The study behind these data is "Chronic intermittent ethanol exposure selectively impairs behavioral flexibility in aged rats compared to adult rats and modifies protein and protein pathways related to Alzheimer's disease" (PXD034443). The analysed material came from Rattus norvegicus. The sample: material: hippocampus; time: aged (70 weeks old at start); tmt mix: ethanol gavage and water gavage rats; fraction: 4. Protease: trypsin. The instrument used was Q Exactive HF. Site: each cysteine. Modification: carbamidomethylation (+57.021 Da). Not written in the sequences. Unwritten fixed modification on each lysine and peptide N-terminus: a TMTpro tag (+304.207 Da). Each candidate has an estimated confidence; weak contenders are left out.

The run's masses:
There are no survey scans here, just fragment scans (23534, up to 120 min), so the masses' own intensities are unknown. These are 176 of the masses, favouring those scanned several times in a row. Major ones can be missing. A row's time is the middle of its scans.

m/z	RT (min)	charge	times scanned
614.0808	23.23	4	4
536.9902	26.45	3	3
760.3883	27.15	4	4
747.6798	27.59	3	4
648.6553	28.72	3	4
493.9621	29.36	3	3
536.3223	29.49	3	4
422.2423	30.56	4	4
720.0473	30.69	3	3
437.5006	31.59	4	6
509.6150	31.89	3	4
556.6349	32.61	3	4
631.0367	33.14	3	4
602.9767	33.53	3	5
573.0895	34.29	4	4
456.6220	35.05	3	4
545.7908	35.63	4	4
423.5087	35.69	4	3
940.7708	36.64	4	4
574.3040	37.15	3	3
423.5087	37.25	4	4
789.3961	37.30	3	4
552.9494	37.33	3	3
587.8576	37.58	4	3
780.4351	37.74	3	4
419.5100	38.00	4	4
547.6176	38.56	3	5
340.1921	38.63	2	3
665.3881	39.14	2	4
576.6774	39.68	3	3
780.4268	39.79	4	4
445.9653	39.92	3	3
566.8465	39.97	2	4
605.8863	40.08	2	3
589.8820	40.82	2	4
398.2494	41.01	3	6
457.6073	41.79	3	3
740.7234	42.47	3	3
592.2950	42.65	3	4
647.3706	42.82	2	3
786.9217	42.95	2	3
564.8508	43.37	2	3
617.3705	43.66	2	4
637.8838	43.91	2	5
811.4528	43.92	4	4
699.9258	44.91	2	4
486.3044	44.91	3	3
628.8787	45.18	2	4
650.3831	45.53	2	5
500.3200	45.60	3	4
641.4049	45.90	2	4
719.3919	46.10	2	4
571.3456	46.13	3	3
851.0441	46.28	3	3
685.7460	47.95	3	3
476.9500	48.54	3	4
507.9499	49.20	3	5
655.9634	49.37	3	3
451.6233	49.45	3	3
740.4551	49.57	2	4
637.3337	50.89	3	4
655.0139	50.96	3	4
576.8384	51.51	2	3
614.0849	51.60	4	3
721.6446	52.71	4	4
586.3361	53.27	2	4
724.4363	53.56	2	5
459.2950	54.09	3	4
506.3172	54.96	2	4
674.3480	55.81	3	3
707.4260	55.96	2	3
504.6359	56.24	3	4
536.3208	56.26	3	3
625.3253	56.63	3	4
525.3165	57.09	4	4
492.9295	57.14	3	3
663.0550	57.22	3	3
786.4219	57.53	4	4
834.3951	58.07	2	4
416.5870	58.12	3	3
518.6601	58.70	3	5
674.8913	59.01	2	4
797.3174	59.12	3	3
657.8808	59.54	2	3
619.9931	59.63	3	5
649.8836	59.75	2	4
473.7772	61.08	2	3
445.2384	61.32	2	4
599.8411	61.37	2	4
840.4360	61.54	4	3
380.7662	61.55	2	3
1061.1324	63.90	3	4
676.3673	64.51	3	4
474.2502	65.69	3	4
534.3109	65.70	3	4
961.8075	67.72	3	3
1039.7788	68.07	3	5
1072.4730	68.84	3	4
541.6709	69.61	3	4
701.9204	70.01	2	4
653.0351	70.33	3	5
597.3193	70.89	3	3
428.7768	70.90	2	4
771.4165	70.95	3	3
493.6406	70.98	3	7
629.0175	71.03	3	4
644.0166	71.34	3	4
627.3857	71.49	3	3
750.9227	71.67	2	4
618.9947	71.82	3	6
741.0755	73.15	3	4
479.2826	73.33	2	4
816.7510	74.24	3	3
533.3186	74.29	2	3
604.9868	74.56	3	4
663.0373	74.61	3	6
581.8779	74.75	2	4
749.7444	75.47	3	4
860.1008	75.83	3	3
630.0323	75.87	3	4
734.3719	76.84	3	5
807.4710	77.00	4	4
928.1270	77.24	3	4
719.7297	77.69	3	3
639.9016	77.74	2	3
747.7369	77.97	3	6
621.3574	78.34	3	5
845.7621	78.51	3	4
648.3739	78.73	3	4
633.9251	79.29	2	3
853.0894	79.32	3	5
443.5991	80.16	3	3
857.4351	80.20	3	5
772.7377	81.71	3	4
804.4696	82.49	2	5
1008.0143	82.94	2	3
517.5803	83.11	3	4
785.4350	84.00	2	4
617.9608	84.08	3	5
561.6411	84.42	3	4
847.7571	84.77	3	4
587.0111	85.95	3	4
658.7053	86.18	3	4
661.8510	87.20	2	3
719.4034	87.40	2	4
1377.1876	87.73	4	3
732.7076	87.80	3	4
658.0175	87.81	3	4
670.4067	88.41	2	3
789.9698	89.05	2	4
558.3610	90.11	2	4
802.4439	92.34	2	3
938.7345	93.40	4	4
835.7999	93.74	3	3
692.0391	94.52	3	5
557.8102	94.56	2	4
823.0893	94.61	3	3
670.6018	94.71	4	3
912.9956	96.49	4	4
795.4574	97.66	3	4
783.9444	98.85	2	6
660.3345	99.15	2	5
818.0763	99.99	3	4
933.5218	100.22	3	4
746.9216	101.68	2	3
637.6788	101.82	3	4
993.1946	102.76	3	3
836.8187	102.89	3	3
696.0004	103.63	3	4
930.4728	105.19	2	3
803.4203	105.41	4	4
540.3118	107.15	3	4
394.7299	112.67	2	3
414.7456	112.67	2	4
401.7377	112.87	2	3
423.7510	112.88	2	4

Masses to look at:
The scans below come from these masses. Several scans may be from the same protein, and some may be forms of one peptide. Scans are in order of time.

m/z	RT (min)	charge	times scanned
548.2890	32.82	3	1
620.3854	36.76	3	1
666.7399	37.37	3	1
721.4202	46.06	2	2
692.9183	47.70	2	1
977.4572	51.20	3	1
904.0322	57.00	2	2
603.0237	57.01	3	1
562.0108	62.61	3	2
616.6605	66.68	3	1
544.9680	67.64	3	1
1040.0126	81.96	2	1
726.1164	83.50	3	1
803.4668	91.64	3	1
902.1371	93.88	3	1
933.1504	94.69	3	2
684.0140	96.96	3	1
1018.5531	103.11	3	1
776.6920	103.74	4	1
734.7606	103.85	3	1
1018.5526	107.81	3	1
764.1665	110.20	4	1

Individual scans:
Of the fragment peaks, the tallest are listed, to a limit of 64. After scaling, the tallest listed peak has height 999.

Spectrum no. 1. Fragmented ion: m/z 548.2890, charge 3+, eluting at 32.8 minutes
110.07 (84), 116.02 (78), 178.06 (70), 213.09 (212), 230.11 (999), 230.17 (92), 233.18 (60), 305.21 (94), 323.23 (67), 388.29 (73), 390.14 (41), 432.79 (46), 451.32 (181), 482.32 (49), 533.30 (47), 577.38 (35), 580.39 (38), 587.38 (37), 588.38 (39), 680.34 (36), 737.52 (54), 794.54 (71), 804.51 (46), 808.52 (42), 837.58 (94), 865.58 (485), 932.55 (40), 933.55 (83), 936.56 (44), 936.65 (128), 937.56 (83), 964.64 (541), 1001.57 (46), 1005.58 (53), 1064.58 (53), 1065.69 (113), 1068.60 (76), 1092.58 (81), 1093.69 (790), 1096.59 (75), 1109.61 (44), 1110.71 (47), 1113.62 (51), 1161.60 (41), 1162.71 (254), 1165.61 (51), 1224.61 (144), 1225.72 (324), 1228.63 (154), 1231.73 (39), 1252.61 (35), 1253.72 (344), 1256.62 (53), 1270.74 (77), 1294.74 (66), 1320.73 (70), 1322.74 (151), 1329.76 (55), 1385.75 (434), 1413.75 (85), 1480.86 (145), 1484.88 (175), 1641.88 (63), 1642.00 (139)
ID: KGAVECCPN
Estimated confidence: 0.99
Fragment annotation: 213.09 -> y2-NH3, 230.11 -> y2, 305.21 -> tag ion, 390.14 -> y3, 737.52 -> b1, 794.54 -> b2, 837.58 -> a3, 865.58 -> b3, 936.65 -> a4, 964.64 -> b4, 1065.69 -> a5, 1093.69 -> b5, 1225.72 -> a6, 1253.72 -> b6, 1385.75 -> a7, 1413.75 -> b7

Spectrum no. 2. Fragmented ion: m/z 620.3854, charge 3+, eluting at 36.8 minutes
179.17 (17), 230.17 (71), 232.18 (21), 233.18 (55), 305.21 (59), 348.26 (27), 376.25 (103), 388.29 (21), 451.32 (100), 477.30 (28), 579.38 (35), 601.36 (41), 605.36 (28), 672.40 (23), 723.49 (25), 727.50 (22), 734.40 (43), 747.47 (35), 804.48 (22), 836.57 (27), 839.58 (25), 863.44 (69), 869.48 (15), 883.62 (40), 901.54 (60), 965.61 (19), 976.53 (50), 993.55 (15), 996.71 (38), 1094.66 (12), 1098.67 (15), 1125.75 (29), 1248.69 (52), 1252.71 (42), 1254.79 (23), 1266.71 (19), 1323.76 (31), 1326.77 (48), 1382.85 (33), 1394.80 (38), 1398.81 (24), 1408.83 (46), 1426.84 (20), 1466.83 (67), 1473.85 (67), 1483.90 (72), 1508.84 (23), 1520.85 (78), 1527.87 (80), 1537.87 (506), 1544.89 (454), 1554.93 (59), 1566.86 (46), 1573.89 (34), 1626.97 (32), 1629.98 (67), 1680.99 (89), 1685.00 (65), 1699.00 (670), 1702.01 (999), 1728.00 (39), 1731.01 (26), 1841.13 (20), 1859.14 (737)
ID: ATQEELKK
Estimated confidence: 0.90
Fragment annotation: 305.21 -> tag ion, 348.26 -> a1, 376.25 -> b1, 451.32 -> y1, 477.30 -> b2, 605.36 -> b3, 734.40 -> b4, 863.44 -> b5, 883.62 -> y2, 976.53 -> b6, 996.71 -> y3, 1125.75 -> y4, 1254.79 -> y5, 1382.85 -> y6, 1408.83 -> b7, 1483.90 -> y7, 1859.14 -> precursor

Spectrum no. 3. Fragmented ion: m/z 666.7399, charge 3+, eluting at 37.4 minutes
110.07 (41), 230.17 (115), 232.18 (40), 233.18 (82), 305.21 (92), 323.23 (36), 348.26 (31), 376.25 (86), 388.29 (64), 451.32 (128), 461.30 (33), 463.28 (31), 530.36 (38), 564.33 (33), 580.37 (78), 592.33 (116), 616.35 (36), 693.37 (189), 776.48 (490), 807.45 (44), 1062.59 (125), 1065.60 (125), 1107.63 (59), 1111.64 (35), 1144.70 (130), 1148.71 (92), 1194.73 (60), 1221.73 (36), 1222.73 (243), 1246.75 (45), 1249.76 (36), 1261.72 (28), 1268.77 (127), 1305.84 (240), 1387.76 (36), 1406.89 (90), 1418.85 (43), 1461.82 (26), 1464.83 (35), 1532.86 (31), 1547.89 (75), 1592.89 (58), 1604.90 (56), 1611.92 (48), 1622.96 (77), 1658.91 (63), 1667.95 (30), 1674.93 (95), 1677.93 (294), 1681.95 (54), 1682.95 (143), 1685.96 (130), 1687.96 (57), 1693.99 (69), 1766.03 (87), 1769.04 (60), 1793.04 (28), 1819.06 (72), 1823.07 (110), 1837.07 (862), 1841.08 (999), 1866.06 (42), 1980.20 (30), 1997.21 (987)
ID: ASETPKPVEK
Estimated confidence: 0.99
Fragment annotation: 305.21 -> tag ion, 348.26 -> a1, 376.25 -> b1, 451.32 -> y1, 463.28 -> b2, 564.33 -> a3, 580.37 -> y2, 592.33 -> b3, 693.37 -> b4, 776.48 -> y4, 1194.73 -> a6, 1222.73 -> b6, 1305.84 -> y6, 1406.89 -> y7, 1418.85 -> b8, 1547.89 -> b9, 1622.96 -> y9

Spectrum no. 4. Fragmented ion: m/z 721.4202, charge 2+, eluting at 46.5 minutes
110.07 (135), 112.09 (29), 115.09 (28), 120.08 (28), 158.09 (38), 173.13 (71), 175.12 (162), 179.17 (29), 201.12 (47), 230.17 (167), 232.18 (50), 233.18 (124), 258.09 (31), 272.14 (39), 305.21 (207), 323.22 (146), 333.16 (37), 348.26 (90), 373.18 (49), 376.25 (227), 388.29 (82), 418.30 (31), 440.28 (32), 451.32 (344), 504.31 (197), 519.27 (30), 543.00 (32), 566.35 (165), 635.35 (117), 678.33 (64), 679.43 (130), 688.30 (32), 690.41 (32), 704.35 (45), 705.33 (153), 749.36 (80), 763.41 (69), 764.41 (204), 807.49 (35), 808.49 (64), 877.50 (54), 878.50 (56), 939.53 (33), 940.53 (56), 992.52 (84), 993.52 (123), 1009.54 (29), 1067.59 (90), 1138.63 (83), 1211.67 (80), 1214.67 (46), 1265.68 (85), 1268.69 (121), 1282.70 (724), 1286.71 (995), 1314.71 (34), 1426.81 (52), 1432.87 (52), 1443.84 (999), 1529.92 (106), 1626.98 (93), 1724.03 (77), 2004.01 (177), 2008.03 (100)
ID: AQMQIDK
Estimated confidence: 0.90
Next best: AQMQLDK, 0.10
Leucine and isoleucine cannot be told apart here.
Fragment annotation (best match): 305.21 -> tag ion, 348.26 -> a1, 376.25 -> b1, 451.32 -> y1, 504.31 -> b2, 566.35 -> y2, 635.35 -> b3, 679.43 -> y3, 763.41 -> b4, 807.49 -> y4

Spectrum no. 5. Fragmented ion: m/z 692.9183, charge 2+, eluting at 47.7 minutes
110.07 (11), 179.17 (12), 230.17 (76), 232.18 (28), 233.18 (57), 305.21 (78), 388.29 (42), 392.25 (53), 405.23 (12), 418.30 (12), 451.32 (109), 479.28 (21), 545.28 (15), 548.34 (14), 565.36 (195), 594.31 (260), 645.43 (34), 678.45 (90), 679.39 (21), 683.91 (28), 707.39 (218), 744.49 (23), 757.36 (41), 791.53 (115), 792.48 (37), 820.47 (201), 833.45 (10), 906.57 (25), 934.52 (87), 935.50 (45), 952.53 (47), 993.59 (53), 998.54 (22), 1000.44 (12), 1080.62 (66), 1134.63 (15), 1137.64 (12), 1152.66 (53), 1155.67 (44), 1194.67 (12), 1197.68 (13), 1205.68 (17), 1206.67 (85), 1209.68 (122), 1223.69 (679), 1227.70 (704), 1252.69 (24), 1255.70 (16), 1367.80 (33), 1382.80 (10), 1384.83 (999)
ID: SSDLINK
Estimated confidence: 0.99
Fragment annotation: 305.21 -> tag ion, 392.25 -> b1, 451.32 -> y1, 479.28 -> b2, 548.34 -> y2-NH3, 565.36 -> y2, 594.31 -> b3, 678.45 -> y3, 679.39 -> a4, 683.91 -> precursor-H2O++, 707.39 -> b4, 791.53 -> y4, 792.48 -> a5, 820.47 -> b5, 934.52 -> b6, 993.59 -> y6, 1384.83 -> precursor

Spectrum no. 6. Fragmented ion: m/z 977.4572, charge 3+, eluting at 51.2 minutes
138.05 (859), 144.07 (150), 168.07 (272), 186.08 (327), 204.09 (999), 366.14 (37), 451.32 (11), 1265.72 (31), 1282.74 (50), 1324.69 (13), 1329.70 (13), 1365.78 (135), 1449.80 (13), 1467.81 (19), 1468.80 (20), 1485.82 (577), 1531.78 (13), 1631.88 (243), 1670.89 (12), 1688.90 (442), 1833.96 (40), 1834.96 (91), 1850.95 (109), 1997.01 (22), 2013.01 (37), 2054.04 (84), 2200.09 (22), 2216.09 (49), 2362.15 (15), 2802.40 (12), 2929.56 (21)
ID: unidentified

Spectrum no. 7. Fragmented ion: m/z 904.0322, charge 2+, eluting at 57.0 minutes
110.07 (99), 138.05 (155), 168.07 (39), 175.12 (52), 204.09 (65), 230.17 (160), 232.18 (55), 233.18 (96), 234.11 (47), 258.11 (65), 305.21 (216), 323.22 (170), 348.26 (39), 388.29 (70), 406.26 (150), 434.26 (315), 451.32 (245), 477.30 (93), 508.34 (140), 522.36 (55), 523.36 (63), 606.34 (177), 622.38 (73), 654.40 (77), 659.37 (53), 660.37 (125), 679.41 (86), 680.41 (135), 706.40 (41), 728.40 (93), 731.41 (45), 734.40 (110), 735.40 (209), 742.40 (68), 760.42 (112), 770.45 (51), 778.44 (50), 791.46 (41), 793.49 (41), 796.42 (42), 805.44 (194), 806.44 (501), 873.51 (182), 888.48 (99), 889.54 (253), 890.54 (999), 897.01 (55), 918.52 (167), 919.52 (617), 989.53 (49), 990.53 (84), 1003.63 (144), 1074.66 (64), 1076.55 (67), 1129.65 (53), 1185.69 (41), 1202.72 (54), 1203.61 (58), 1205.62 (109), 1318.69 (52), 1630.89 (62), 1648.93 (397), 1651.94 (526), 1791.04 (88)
ID: TAEQALPLGNGK
Estimated confidence: 0.99
Fragment annotation: 305.21 -> tag ion, 406.26 -> b1, 451.32 -> y1, 477.30 -> b2, 508.34 -> y2, 606.34 -> b3, 622.38 -> y3, 679.41 -> y4, 706.40 -> a4, 734.40 -> b4, 805.44 -> b5, 889.54 -> y6, 918.52 -> b6

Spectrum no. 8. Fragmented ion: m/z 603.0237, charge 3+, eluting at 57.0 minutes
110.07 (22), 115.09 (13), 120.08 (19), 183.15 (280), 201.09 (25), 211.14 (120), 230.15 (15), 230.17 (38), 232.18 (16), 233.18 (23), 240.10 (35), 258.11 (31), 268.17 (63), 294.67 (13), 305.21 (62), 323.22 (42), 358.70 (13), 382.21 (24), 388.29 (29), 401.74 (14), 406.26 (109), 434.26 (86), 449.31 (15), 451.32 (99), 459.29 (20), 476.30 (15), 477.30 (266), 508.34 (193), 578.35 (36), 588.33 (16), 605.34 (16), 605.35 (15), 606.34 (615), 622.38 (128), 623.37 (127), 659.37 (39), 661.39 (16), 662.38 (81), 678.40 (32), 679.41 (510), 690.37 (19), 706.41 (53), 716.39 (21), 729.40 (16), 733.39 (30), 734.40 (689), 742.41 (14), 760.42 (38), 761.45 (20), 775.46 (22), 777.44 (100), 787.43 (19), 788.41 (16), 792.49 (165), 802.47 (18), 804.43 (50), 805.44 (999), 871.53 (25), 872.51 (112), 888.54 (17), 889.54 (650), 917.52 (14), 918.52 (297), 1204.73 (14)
Same neutral mass as scan 7, at another charge and at about the same time. Shared peaks include scan 7's b4, b5, b6, y1, y2, y3, y4 and y6.
ID: TAEQALPLGNGK
Estimated confidence: 0.99
Fragment annotation: 183.15 -> internal-LP-CO, 201.09 -> internal-AE, 211.14 -> internal-LP, 240.10 -> internal-EQ-H2O, 258.11 -> internal-EQ, 268.17 -> internal-PLG, 305.21 -> tag ion, 382.21 -> internal-PLGN, 406.26 -> b1, 449.31 -> a2, 451.32 -> y1, 459.29 -> b2-H2O, 477.30 -> b2, 508.34 -> y2, 578.35 -> a3, 588.33 -> b3-H2O, 605.35 -> y3-NH3, 606.34 -> b3, 622.38 -> y3, 661.39 -> y4-H2O, 662.38 -> y4-NH3, 679.41 -> y4, 706.41 -> a4, 716.39 -> b4-H2O, 734.40 -> b4, 775.46 -> y5-NH3, 777.44 -> a5, 787.43 -> b5-H2O, 788.41 -> b5-NH3, 792.49 -> y5, 805.44 -> b5, 872.51 -> y6-NH3, 889.54 -> y6, 918.52 -> b6

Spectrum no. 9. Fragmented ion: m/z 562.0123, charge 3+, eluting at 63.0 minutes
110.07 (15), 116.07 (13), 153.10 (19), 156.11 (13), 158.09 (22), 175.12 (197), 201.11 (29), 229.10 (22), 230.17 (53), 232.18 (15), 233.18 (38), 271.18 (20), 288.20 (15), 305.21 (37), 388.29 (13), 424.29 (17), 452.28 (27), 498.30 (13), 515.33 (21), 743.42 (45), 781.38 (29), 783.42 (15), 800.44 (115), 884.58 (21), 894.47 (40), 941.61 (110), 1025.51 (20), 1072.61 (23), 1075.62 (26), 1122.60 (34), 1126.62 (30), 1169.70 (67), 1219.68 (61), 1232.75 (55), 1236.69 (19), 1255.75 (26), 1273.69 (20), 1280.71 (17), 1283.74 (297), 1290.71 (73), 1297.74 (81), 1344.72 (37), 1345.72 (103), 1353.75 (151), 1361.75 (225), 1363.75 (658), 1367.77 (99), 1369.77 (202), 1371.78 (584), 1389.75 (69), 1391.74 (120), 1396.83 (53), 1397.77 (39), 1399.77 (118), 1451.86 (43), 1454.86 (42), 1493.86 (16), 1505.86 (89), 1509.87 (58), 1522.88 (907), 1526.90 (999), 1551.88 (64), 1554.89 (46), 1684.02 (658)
ID: FKGPMNILR
Estimated confidence: 0.99
Fragment annotation: 158.09 -> y1-NH3, 175.12 -> y1, 271.18 -> y2-NH3, 288.20 -> y2, 305.21 -> tag ion, 424.29 -> a1, 452.28 -> b1, 498.30 -> y4-NH3, 515.33 -> y4, 743.42 -> y6, 783.42 -> y7-NH3, 800.44 -> y7, 884.58 -> b2, 941.61 -> b3, 1169.70 -> b5, 1232.75 -> y8, 1255.75 -> a6, 1283.74 -> b6, 1396.83 -> b7, 1684.02 -> precursor

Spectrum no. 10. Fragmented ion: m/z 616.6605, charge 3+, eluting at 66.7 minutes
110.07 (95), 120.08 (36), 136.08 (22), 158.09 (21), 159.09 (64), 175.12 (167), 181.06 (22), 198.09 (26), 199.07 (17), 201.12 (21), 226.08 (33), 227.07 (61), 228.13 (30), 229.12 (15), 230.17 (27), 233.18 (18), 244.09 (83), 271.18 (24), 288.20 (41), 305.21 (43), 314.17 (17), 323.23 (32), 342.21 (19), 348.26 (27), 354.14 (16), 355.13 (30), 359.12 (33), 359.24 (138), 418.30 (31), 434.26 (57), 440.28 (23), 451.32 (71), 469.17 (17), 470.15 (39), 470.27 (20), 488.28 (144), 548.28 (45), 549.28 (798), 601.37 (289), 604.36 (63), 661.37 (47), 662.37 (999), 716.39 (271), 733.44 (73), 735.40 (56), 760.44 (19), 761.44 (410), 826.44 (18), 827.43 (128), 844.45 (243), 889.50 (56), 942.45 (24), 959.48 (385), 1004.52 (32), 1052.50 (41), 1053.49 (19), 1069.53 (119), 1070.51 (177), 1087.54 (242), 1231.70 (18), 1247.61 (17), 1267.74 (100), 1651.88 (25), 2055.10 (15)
ID: EDLVQDQDLEAIR
Estimated confidence: 0.99
Fragment annotation: 158.09 -> y1-NH3, 175.12 -> y1, 201.12 -> internal-DL-CO, 228.13 -> internal-VQ, 229.12 -> internal-DL, 244.09 -> internal-QD, 271.18 -> y2-NH3, 288.20 -> y2, 305.21 -> tag ion, 314.17 -> internal-LEA, 342.21 -> y3-NH3, 359.12 -> internal-DQD, 359.24 -> y3, 434.26 -> b1, 470.27 -> y4-H2O, 488.28 -> y4, 549.28 -> b2, 601.37 -> y5, 662.37 -> b3, 716.39 -> y6, 733.44 -> a4, 761.44 -> b4, 826.44 -> y7-H2O, 827.43 -> y7-NH3, 844.45 -> y7, 889.50 -> b5, 942.45 -> y8-NH3, 959.48 -> y8, 1004.52 -> b6, 1069.53 -> y9-H2O, 1070.51 -> y9-NH3, 1087.54 -> y9, 1247.61 -> b8

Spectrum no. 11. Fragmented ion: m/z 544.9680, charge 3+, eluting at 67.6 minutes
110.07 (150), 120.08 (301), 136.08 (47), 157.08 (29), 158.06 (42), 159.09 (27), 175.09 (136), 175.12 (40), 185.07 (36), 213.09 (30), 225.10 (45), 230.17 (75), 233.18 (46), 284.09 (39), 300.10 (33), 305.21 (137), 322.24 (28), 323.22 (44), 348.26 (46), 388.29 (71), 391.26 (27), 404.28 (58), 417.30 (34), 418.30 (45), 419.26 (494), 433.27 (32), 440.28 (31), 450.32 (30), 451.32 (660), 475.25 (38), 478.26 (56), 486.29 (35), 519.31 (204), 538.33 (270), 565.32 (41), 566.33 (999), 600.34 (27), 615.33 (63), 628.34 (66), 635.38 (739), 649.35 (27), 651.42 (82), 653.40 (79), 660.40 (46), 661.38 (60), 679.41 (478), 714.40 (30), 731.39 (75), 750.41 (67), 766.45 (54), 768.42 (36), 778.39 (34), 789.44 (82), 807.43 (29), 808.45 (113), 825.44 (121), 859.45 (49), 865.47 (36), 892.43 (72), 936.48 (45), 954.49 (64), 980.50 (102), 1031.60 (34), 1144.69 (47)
ID: NFLEGDW[+15.9949]K
Estimated confidence: 0.90
Fragment annotation: 120.08 -> imm F, 159.09 -> imm W, 305.21 -> tag ion, 391.26 -> a1, 419.26 -> b1, 451.32 -> y1, 538.33 -> a2, 566.33 -> b2, 635.38 -> y2-H2O, 651.42 -> a3, 653.40 -> y2, 679.41 -> b3, 750.41 -> y3-H2O, 768.42 -> y3, 807.43 -> y4-H2O, 808.45 -> b4, 825.44 -> y4, 865.47 -> b5, 936.48 -> y5-H2O, 954.49 -> y5, 980.50 -> b6

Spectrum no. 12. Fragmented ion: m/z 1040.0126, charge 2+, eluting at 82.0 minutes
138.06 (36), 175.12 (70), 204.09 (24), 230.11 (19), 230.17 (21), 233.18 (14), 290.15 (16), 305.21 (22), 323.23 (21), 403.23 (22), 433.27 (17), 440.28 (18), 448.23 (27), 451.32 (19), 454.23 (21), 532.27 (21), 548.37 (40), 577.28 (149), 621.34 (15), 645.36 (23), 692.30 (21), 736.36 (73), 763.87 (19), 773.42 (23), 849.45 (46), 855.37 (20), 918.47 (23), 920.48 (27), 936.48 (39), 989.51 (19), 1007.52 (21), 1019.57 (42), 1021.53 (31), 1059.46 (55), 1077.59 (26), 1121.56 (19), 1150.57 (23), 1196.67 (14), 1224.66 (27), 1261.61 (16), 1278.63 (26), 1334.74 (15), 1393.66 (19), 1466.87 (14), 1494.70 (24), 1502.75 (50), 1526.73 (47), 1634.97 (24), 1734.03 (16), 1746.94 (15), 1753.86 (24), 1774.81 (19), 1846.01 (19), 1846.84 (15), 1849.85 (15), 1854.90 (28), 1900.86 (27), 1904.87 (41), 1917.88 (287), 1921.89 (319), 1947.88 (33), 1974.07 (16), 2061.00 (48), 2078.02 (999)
ID: QITQ[-17.0265]VYGFYDECLR
Estimated confidence: 0.70
Next best: something else, 0.30
Fragment annotation: 175.12 -> y1, 305.21 -> tag ion, 433.27 -> b1, 448.23 -> y3, 577.28 -> y4, 692.30 -> y5, 855.37 -> y6, 1059.46 -> y8, 1077.59 -> b7, 1196.67 -> a8, 1224.66 -> b8, 1502.75 -> b10, 1774.81 -> b12-NH3

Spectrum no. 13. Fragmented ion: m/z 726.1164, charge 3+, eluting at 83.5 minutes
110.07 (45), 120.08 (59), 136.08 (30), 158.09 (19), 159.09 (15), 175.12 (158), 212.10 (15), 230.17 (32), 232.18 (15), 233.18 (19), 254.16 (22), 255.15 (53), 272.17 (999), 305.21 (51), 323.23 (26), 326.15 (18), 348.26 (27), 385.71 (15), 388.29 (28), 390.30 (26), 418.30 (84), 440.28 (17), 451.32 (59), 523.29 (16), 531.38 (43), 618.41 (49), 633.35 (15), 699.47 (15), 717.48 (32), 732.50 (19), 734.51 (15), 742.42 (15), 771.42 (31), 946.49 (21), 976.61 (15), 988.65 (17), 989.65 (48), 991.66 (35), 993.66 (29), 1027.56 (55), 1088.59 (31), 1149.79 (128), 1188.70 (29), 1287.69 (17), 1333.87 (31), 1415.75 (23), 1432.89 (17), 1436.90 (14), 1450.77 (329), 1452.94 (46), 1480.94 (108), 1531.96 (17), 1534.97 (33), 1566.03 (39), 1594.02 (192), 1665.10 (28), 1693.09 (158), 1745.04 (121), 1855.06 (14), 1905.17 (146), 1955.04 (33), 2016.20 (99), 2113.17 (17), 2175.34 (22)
ID: ILSVKPSFLVPDPR
Estimated confidence: 0.99
Fragment annotation: 120.08 -> imm F, 158.09 -> y1-NH3, 175.12 -> y1, 254.16 -> y2-H2O, 255.15 -> y2-NH3, 272.17 -> y2, 305.21 -> tag ion, 390.30 -> a1, 418.30 -> b1, 531.38 -> b2, 618.41 -> b3, 699.47 -> b4-H2O, 717.48 -> b4, 732.50 -> internal-LSVK, 1027.56 -> y9, 1149.79 -> b5, 1333.87 -> b7, 1452.94 -> a8, 1480.94 -> b8, 1566.03 -> a9, 1594.02 -> b9, 1665.10 -> a10, 1693.09 -> b10, 1905.17 -> b12

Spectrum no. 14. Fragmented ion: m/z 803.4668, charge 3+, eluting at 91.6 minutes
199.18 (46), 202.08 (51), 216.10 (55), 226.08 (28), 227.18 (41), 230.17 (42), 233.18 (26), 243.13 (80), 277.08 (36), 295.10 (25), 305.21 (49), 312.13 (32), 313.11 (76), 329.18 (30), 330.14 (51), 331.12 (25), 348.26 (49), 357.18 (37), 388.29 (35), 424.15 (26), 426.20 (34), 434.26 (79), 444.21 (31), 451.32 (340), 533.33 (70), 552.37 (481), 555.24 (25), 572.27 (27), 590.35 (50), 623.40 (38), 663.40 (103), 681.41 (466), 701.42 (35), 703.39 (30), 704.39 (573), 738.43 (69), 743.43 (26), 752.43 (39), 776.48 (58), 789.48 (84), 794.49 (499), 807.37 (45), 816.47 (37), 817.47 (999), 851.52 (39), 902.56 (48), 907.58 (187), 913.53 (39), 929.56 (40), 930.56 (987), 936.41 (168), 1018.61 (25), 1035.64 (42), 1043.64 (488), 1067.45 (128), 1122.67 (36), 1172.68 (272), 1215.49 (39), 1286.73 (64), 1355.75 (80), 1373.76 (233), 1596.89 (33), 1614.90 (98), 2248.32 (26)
ID: EVGNLLLENSQLLETK
Estimated confidence: 0.99
Fragment annotation: 199.18 -> internal-LL-CO, 202.08 -> internal-NS, 216.10 -> internal-SQ, 227.18 -> internal-LL, 243.13 -> internal-LE, 305.21 -> tag ion, 312.13 -> internal-NSQ-H2O, 313.11 -> internal-ENS-H2O, 329.18 -> internal-SQL, 330.14 -> internal-NSQ, 331.12 -> internal-ENS, 357.18 -> internal-LEN, 434.26 -> b1, 444.21 -> internal-LENS, 451.32 -> y1, 533.33 -> b2, 552.37 -> y2, 590.35 -> b3, 663.40 -> y3-H2O, 681.41 -> y3, 704.39 -> b4, 776.48 -> y4-H2O, 789.48 -> a5, 794.49 -> y4, 817.47 -> b5, 902.56 -> a6, 907.58 -> y5, 913.53 -> b6-NH3, 930.56 -> b6, 1018.61 -> y6-NH3, 1035.64 -> y6, 1043.64 -> b7, 1122.67 -> y7, 1172.68 -> b8, 1286.73 -> b9, 1355.75 -> b10-H2O, 1373.76 -> b10, 1596.89 -> b12-H2O, 1614.90 -> b12
Likely co-fragmented peptide: DEEEEMM[+15.9949]EVLLDATK, 3+, precursor 802.73. Ions: 623.40 -> y3, 738.43 -> y4, 807.37 -> b4, 851.52 -> y5, 936.41 -> b5, 1067.45 -> b6

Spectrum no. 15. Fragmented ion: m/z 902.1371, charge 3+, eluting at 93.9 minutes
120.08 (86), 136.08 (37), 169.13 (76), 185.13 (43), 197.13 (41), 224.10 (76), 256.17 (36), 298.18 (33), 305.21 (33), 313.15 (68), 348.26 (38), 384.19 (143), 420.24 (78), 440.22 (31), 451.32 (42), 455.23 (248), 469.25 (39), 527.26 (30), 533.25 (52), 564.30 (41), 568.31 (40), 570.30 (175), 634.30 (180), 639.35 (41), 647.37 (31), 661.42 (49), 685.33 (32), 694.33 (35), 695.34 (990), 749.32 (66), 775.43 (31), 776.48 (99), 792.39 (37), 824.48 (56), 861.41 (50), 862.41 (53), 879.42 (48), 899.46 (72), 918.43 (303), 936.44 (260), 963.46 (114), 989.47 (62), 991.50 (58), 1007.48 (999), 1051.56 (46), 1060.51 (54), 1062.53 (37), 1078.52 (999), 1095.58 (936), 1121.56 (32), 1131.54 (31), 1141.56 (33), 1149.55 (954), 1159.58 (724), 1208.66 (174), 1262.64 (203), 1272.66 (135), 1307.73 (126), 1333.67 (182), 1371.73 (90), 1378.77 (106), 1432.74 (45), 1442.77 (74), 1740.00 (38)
ID: N[+0.9840]SGMPSGAAAIAVLPVTLDTPM[+15.9949]NR
Estimated confidence: 0.95
Fragment annotation: 169.13 -> internal-PV-CO, 185.13 -> internal-AI, 197.13 -> internal-PV, 256.17 -> internal-AAI, 298.18 -> internal-PVT, 305.21 -> tag ion, 313.15 -> internal-PSGA, 384.19 -> internal-PSGAA, 420.24 -> b1, 455.23 -> internal-PSGAAA, 469.25 -> y4-CH4SO, 533.25 -> y4, 564.30 -> b3, 570.30 -> y5-CH4SO, 634.30 -> y5, 685.33 -> y6-CH4SO, 695.34 -> b4, 749.32 -> y6, 792.39 -> b5, 861.41 -> b6-H2O, 862.41 -> y7, 879.42 -> b6, 899.46 -> y8-CH4SO, 918.43 -> b7-H2O, 936.44 -> b7, 963.46 -> y8, 989.47 -> b8-H2O, 1007.48 -> b8, 1060.51 -> b9-H2O, 1062.53 -> y9, 1078.52 -> b9, 1095.58 -> y10-CH4SO, 1121.56 -> a10, 1131.54 -> b10-H2O, 1141.56 -> y10-H2O, 1149.55 -> b10, 1159.58 -> y10, 1208.66 -> y11-CH4SO, 1262.64 -> b11, 1272.66 -> y11, 1307.73 -> y12-CH4SO, 1333.67 -> b12, 1371.73 -> y12, 1378.77 -> y13-CH4SO, 1432.74 -> b13, 1442.77 -> y13

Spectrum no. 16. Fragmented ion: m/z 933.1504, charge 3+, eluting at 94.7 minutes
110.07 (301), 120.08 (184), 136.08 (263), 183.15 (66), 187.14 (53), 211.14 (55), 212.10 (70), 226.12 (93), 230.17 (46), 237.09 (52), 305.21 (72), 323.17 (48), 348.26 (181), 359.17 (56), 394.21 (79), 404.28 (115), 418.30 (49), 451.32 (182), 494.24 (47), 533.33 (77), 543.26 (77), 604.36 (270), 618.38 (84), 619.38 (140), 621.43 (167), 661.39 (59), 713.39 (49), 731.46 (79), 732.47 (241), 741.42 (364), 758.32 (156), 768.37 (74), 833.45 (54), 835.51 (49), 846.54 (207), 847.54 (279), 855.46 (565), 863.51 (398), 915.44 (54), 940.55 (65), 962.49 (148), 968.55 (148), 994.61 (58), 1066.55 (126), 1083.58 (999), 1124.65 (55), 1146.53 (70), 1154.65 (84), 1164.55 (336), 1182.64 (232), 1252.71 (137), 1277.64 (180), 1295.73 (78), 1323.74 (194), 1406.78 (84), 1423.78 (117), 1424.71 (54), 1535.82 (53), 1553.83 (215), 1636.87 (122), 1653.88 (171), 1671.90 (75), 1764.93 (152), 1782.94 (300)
ID: EVQGNESDLFMSYFPQGLK
Estimated confidence: 0.90
Fragment annotation: 120.08 -> imm F, 136.08 -> imm Y, 305.21 -> tag ion, 451.32 -> y1, 533.33 -> b2, 621.43 -> y3, 661.39 -> b3, 732.47 -> y4-NH3, 846.54 -> y5, 1146.53 -> b8-NH3

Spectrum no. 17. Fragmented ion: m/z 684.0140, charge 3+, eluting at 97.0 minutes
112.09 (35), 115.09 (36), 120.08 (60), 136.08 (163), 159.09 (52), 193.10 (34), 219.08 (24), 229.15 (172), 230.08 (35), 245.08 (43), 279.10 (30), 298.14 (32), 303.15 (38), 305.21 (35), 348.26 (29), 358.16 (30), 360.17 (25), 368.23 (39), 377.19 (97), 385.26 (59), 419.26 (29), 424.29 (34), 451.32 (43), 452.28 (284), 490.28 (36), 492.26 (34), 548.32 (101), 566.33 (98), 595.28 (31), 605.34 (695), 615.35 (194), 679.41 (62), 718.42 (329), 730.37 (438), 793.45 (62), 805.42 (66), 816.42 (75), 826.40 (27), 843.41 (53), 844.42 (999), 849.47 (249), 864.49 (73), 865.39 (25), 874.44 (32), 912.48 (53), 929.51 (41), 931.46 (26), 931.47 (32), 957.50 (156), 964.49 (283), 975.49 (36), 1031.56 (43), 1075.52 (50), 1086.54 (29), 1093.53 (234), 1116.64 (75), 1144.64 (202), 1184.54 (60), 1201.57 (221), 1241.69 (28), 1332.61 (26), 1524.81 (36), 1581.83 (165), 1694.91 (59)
ID: FYDNIEDMIGYRPL
Estimated confidence: 0.99
Fragment annotation: 112.09 -> imm R-NH3, 120.08 -> imm F, 136.08 -> imm Y, 229.15 -> y2, 230.08 -> internal-DN, 245.08 -> internal-ED, 279.10 -> internal-YD, 305.21 -> tag ion, 358.16 -> internal-IED, 368.23 -> y3-NH3, 377.19 -> internal-GYR, 385.26 -> y3, 424.29 -> a1, 452.28 -> b1, 490.28 -> internal-IGYR, 548.32 -> y4, 605.34 -> y5, 615.35 -> b2, 718.42 -> y6, 730.37 -> b3, 816.42 -> a4, 826.40 -> b4-H2O, 844.42 -> b4, 849.47 -> y7, 929.51 -> a5, 957.50 -> b5, 964.49 -> y8, 1075.52 -> y9-H2O, 1086.54 -> b6, 1093.53 -> y9, 1184.54 -> b7-NH3, 1201.57 -> b7, 1332.61 -> b8

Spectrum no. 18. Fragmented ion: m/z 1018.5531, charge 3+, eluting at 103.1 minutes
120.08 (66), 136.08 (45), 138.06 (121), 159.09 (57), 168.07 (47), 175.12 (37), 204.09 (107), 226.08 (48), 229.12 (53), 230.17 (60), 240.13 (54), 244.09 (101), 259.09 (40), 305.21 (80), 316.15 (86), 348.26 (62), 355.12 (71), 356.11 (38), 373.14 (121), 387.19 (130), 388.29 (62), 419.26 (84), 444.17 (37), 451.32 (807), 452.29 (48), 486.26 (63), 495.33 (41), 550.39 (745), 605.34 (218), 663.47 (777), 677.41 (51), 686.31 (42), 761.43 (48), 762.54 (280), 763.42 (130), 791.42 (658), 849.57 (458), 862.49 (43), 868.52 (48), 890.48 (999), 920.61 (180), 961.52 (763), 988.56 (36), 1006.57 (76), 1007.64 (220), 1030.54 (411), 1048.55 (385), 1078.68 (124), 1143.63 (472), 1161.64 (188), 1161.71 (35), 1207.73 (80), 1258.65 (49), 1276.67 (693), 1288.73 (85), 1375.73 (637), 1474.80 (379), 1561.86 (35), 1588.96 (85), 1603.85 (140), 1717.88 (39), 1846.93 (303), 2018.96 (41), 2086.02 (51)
ID: NWWVASIDVVENEEASASVIVK
Estimated confidence: 0.99
Fragment annotation: 159.09 -> imm W, 226.08 -> internal-EN-H2O, 229.12 -> internal-ID, 244.09 -> internal-EN, 259.09 -> internal-EE, 305.21 -> tag ion, 316.15 -> internal-SID, 355.12 -> internal-ENE-H2O, 373.14 -> internal-ENE, 387.19 -> internal-ASID, 419.26 -> b1, 444.17 -> internal-NEEA, 451.32 -> y1, 550.39 -> y2, 605.34 -> b2, 663.47 -> y3, 762.54 -> y4, 763.42 -> a3, 791.42 -> b3, 849.57 -> y5, 862.49 -> a4, 890.48 -> b4, 920.61 -> y6, 961.52 -> b5, 1007.64 -> y7, 1030.54 -> b6-H2O, 1048.55 -> b6, 1078.68 -> y8, 1143.63 -> b7-H2O, 1161.64 -> b7, 1207.73 -> y9, 1258.65 -> b8-H2O, 1276.67 -> b8, 1375.73 -> b9, 1474.80 -> b10, 1603.85 -> b11, 1717.88 -> b12, 1846.93 -> b13

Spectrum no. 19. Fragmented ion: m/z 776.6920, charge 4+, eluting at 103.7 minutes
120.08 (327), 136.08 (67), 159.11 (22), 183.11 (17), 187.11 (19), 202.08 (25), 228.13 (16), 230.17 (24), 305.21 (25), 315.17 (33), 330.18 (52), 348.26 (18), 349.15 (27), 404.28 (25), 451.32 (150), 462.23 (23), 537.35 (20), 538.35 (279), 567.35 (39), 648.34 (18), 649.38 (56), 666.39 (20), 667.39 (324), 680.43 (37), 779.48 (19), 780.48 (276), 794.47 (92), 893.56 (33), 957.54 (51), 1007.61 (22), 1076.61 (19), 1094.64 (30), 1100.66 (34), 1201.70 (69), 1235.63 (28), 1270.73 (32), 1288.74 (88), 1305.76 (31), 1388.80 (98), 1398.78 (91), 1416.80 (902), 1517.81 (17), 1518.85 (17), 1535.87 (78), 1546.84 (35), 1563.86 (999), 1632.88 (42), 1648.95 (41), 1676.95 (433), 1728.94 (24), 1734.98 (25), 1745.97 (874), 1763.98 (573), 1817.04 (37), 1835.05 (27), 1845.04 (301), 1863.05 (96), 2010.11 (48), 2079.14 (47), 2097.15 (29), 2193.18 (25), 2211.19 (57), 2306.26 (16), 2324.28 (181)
ID: GLRPQLMTSQFISVFSNLLESK
Estimated confidence: 0.99
Fragment annotation: 120.08 -> imm F, 159.11 -> internal-SV-CO, 187.11 -> internal-SV, 202.08 -> internal-SN, 228.13 -> internal-NL, 305.21 -> tag ion, 315.17 -> internal-SNL, 349.15 -> internal-FSN, 451.32 -> y1, 462.23 -> internal-FSNL, 538.35 -> y2, 649.38 -> y3-H2O, 667.39 -> y3, 780.48 -> y4, 893.56 -> y5, 1007.61 -> y6, 1094.64 -> y7, 1100.66 -> b7, 1201.70 -> b8, 1270.73 -> b9-H2O, 1288.74 -> b9, 1388.80 -> a10, 1398.78 -> b10-H2O, 1416.80 -> b10, 1535.87 -> a11, 1546.84 -> b11-NH3, 1563.86 -> b11, 1648.95 -> a12, 1676.95 -> b12, 1745.97 -> b13-H2O, 1763.98 -> b13, 1835.05 -> a14, 1845.04 -> b14-H2O, 1863.05 -> b14, 2010.11 -> b15, 2079.14 -> b16-H2O, 2097.15 -> b16, 2193.18 -> b17-H2O, 2211.19 -> b17, 2306.26 -> b18-H2O, 2324.28 -> b18

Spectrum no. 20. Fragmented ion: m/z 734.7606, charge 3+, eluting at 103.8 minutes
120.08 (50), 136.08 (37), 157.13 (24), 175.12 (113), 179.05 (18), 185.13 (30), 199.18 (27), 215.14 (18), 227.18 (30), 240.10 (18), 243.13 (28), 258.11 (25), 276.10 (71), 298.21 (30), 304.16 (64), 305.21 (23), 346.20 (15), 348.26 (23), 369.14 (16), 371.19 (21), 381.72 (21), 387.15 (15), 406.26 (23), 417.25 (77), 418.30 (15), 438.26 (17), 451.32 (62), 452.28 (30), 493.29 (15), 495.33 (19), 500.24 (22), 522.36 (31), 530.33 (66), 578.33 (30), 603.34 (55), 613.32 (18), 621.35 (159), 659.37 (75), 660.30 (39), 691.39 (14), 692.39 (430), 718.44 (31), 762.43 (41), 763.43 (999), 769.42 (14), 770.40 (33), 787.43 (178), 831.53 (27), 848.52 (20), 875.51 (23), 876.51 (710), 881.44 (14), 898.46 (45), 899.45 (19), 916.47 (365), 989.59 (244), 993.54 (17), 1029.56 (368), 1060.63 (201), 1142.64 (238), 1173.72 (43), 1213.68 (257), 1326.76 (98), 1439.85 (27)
ID: TSQAALLALLEQELIER
Estimated confidence: 0.99
Fragment annotation: 157.13 -> internal-AL-CO, 175.12 -> y1, 185.13 -> internal-AL, 199.18 -> internal-LL-CO, 215.14 -> internal-LE-CO, 227.18 -> internal-LL, 240.10 -> internal-EQ-H2O, 243.13 -> internal-LE, 258.11 -> internal-EQ, 298.21 -> internal-ALL, 304.16 -> y2, 305.21 -> tag ion, 369.14 -> internal-EQE-H2O, 371.19 -> internal-LEQ, 387.15 -> internal-EQE, 406.26 -> b1, 417.25 -> y3, 493.29 -> b2, 500.24 -> internal-LEQE, 530.33 -> y4, 603.34 -> b3-H2O, 621.35 -> b3, 659.37 -> y5, 692.39 -> b4, 763.43 -> b5, 769.42 -> y6-H2O, 770.40 -> y6-NH3, 787.43 -> y6, 848.52 -> a6, 876.51 -> b6, 898.46 -> y7-H2O, 899.45 -> y7-NH3, 916.47 -> y7, 989.59 -> b7, 1029.56 -> y8, 1060.63 -> b8, 1142.64 -> y9, 1173.72 -> b9, 1213.68 -> y10, 1326.76 -> y11, 1439.85 -> y12

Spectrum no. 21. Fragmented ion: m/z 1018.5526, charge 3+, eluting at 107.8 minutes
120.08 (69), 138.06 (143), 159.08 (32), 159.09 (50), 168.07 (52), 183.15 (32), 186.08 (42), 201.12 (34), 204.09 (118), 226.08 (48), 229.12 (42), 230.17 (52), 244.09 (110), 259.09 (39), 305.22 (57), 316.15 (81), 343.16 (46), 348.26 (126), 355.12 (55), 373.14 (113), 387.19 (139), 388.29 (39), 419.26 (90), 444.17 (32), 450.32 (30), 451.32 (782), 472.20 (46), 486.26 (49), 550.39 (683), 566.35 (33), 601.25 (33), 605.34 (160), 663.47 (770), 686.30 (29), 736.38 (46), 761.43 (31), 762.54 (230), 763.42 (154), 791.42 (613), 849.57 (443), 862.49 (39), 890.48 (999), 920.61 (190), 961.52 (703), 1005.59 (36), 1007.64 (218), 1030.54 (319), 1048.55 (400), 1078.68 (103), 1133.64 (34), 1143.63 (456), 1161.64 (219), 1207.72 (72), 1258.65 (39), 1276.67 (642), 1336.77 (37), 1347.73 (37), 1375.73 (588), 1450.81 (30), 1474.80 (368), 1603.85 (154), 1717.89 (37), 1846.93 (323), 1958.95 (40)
Same precursor as scan 18, but 5 min later. The peaks in common include that scan's y2, y3, y4, y5, y6, y7, y8 and y9.
ID: NWWVASIDVVENEEASASVIVK
Estimated confidence: 0.99
Fragment annotation: 159.08 -> internal-AS, 159.09 -> imm W, 201.12 -> internal-SI, 226.08 -> internal-EN-H2O, 229.12 -> internal-ID, 244.09 -> internal-EN, 259.09 -> internal-EE, 305.22 -> tag ion, 316.15 -> internal-SID, 343.16 -> internal-VEN, 355.12 -> internal-ENE-H2O, 373.14 -> internal-ENE, 387.19 -> internal-ASID, 419.26 -> b1, 444.17 -> internal-NEEA, 451.32 -> y1, 472.20 -> internal-VENE, 550.39 -> y2, 605.34 -> b2, 663.47 -> y3, 762.54 -> y4, 763.42 -> a3, 791.42 -> b3, 849.57 -> y5, 862.49 -> a4, 890.48 -> b4, 920.61 -> y6, 961.52 -> b5, 1007.64 -> y7, 1030.54 -> b6-H2O, 1048.55 -> b6, 1078.68 -> y8, 1133.64 -> a7, 1143.63 -> b7-H2O, 1161.64 -> b7, 1207.72 -> y9, 1258.65 -> b8-H2O, 1276.67 -> b8, 1336.77 -> y10, 1347.73 -> a9, 1375.73 -> b9, 1450.81 -> y11, 1474.80 -> b10, 1603.85 -> b11, 1717.89 -> b12, 1846.93 -> b13, 1958.95 -> b14-NH3

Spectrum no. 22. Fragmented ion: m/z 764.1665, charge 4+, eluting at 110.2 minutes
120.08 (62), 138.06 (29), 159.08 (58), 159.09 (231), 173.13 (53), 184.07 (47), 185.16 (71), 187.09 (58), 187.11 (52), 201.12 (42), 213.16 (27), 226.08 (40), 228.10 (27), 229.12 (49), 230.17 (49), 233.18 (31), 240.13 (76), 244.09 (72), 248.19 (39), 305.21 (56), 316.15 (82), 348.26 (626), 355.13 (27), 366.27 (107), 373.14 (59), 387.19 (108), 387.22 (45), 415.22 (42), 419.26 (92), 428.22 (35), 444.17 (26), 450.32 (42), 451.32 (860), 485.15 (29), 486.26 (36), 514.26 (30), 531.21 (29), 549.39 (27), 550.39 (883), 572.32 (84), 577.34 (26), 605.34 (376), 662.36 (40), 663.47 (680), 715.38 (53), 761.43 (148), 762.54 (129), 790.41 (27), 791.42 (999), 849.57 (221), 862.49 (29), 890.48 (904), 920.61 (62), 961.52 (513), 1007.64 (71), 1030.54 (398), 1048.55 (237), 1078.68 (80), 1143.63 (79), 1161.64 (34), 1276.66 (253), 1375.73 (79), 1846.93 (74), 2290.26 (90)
Same neutral mass as scan 18, in a different charge state, but 7 min later. Shared peaks include scan 18's y1, y2, y3, y4, y5, y6, y7 and y8.
ID: NWWVASIDVVENEEASASVIVK
Estimated confidence: 0.99
Fragment annotation: 159.08 -> internal-AS, 159.09 -> imm W, 173.13 -> internal-SI-CO, 185.16 -> internal-VI-CO, 187.11 -> internal-SV, 201.12 -> internal-SI, 213.16 -> internal-VI, 226.08 -> internal-EN-H2O, 229.12 -> internal-ID, 244.09 -> internal-EN, 305.21 -> tag ion, 316.15 -> internal-SID, 355.13 -> internal-ENE-H2O, 373.14 -> internal-ENE, 387.19 -> internal-ASID, 415.22 -> internal-SIDV, 419.26 -> b1, 444.17 -> internal-NEEA, 451.32 -> y1, 550.39 -> y2, 577.34 -> a2, 605.34 -> b2, 663.47 -> y3, 762.54 -> y4, 791.42 -> b3, 849.57 -> y5, 862.49 -> a4, 890.48 -> b4, 920.61 -> y6, 961.52 -> b5, 1007.64 -> y7, 1030.54 -> b6-H2O, 1048.55 -> b6, 1078.68 -> y8, 1143.63 -> b7-H2O, 1161.64 -> b7, 1276.66 -> b8, 1375.73 -> b9, 1846.93 -> b13

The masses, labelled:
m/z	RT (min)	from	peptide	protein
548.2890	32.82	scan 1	KGAVECCPN	Dnaja1
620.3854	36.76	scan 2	ATQEELKK	Dnaja1
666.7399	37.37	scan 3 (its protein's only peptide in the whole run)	ASETPKPVEK	Prrc2b (rests on one peptide)
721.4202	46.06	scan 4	AQMQIDK	KIAA1549 homolog (D3Z9D0)
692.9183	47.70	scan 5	SSDLINK	KIAA1549 homolog (D3Z9D0)
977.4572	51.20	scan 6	not assigned	-
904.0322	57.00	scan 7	TAEQALPLGNGK	Slc6a11
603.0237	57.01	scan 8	TAEQALPLGNGK	Slc6a11
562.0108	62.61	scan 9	FKGPMNILR	Gabra2
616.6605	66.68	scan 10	EDLVQDQDLEAIR	Zer1
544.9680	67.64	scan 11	NFLEGDW[+15.9949]K	Sh3glb2
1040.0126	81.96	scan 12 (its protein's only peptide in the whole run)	QITQ[-17.0265]VYGFYDECLR (uncertain)	Ppp2ca (or a close relative), if the peptide is right (rests on one peptide)
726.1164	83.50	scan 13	ILSVKPSFLVPDPR	KIAA1549 homolog (D3Z9D0)
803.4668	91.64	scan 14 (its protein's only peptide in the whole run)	EVGNLLLENSQLLETK	Mapk8ip3 (rests on one peptide)
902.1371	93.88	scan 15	N[+0.9840]SGMPSGAAAIAVLPVTLDTPM[+15.9949]NR	Qdpr
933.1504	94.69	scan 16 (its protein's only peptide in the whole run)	EVQGNESDLFMSYFPQGLK	Capg (rests on one peptide)
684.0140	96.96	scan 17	FYDNIEDMIGYRPL	Slc6a11
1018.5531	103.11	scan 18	NWWVASIDVVENEEASASVIVK	Qdpr
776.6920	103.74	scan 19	GLRPQLMTSQFISVFSNLLESK	Zer1
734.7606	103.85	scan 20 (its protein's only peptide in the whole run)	TSQAALLALLEQELIER	Ppp4r1 (rests on one peptide)
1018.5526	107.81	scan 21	NWWVASIDVVENEEASASVIVK	Qdpr
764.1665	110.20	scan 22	NWWVASIDVVENEEASASVIVK	Qdpr

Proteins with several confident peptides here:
- Scans 1 and 2: 2 peptides of DnaJ homolog subfamily A member 1 (Dnaja1, P63036). These scans cover residues 17-24 and 144-152 of its 397 residues.
- Scans 4, 5 and 13: 3 peptides of KIAA1549 homolog (Kiaa1549, D3Z9D0). These scans cover residues 1017-1030, 1242-1248 and 1554-1560 of its 1937 residues.
- Scans 7, 8 and 17: 2 peptides of Sodium- and chloride-dependent GABA transporter 3 (Slc6a11, P31647). These scans cover residues 2-13 and 491-504 of its 627 residues.
- Scans 10 and 19: 2 peptides of Zyg-11 related, cell cycle regulator (Zer1, A0ABK0LLN4). These scans cover residues 196-208 and 710-731 of its 873 residues.
- Scans 15, 18, 21 and 22: 2 peptides of Dihydropteridine reductase (Qdpr, P11348). These scans cover residues 31-52 and 165-188 of its 241 residues.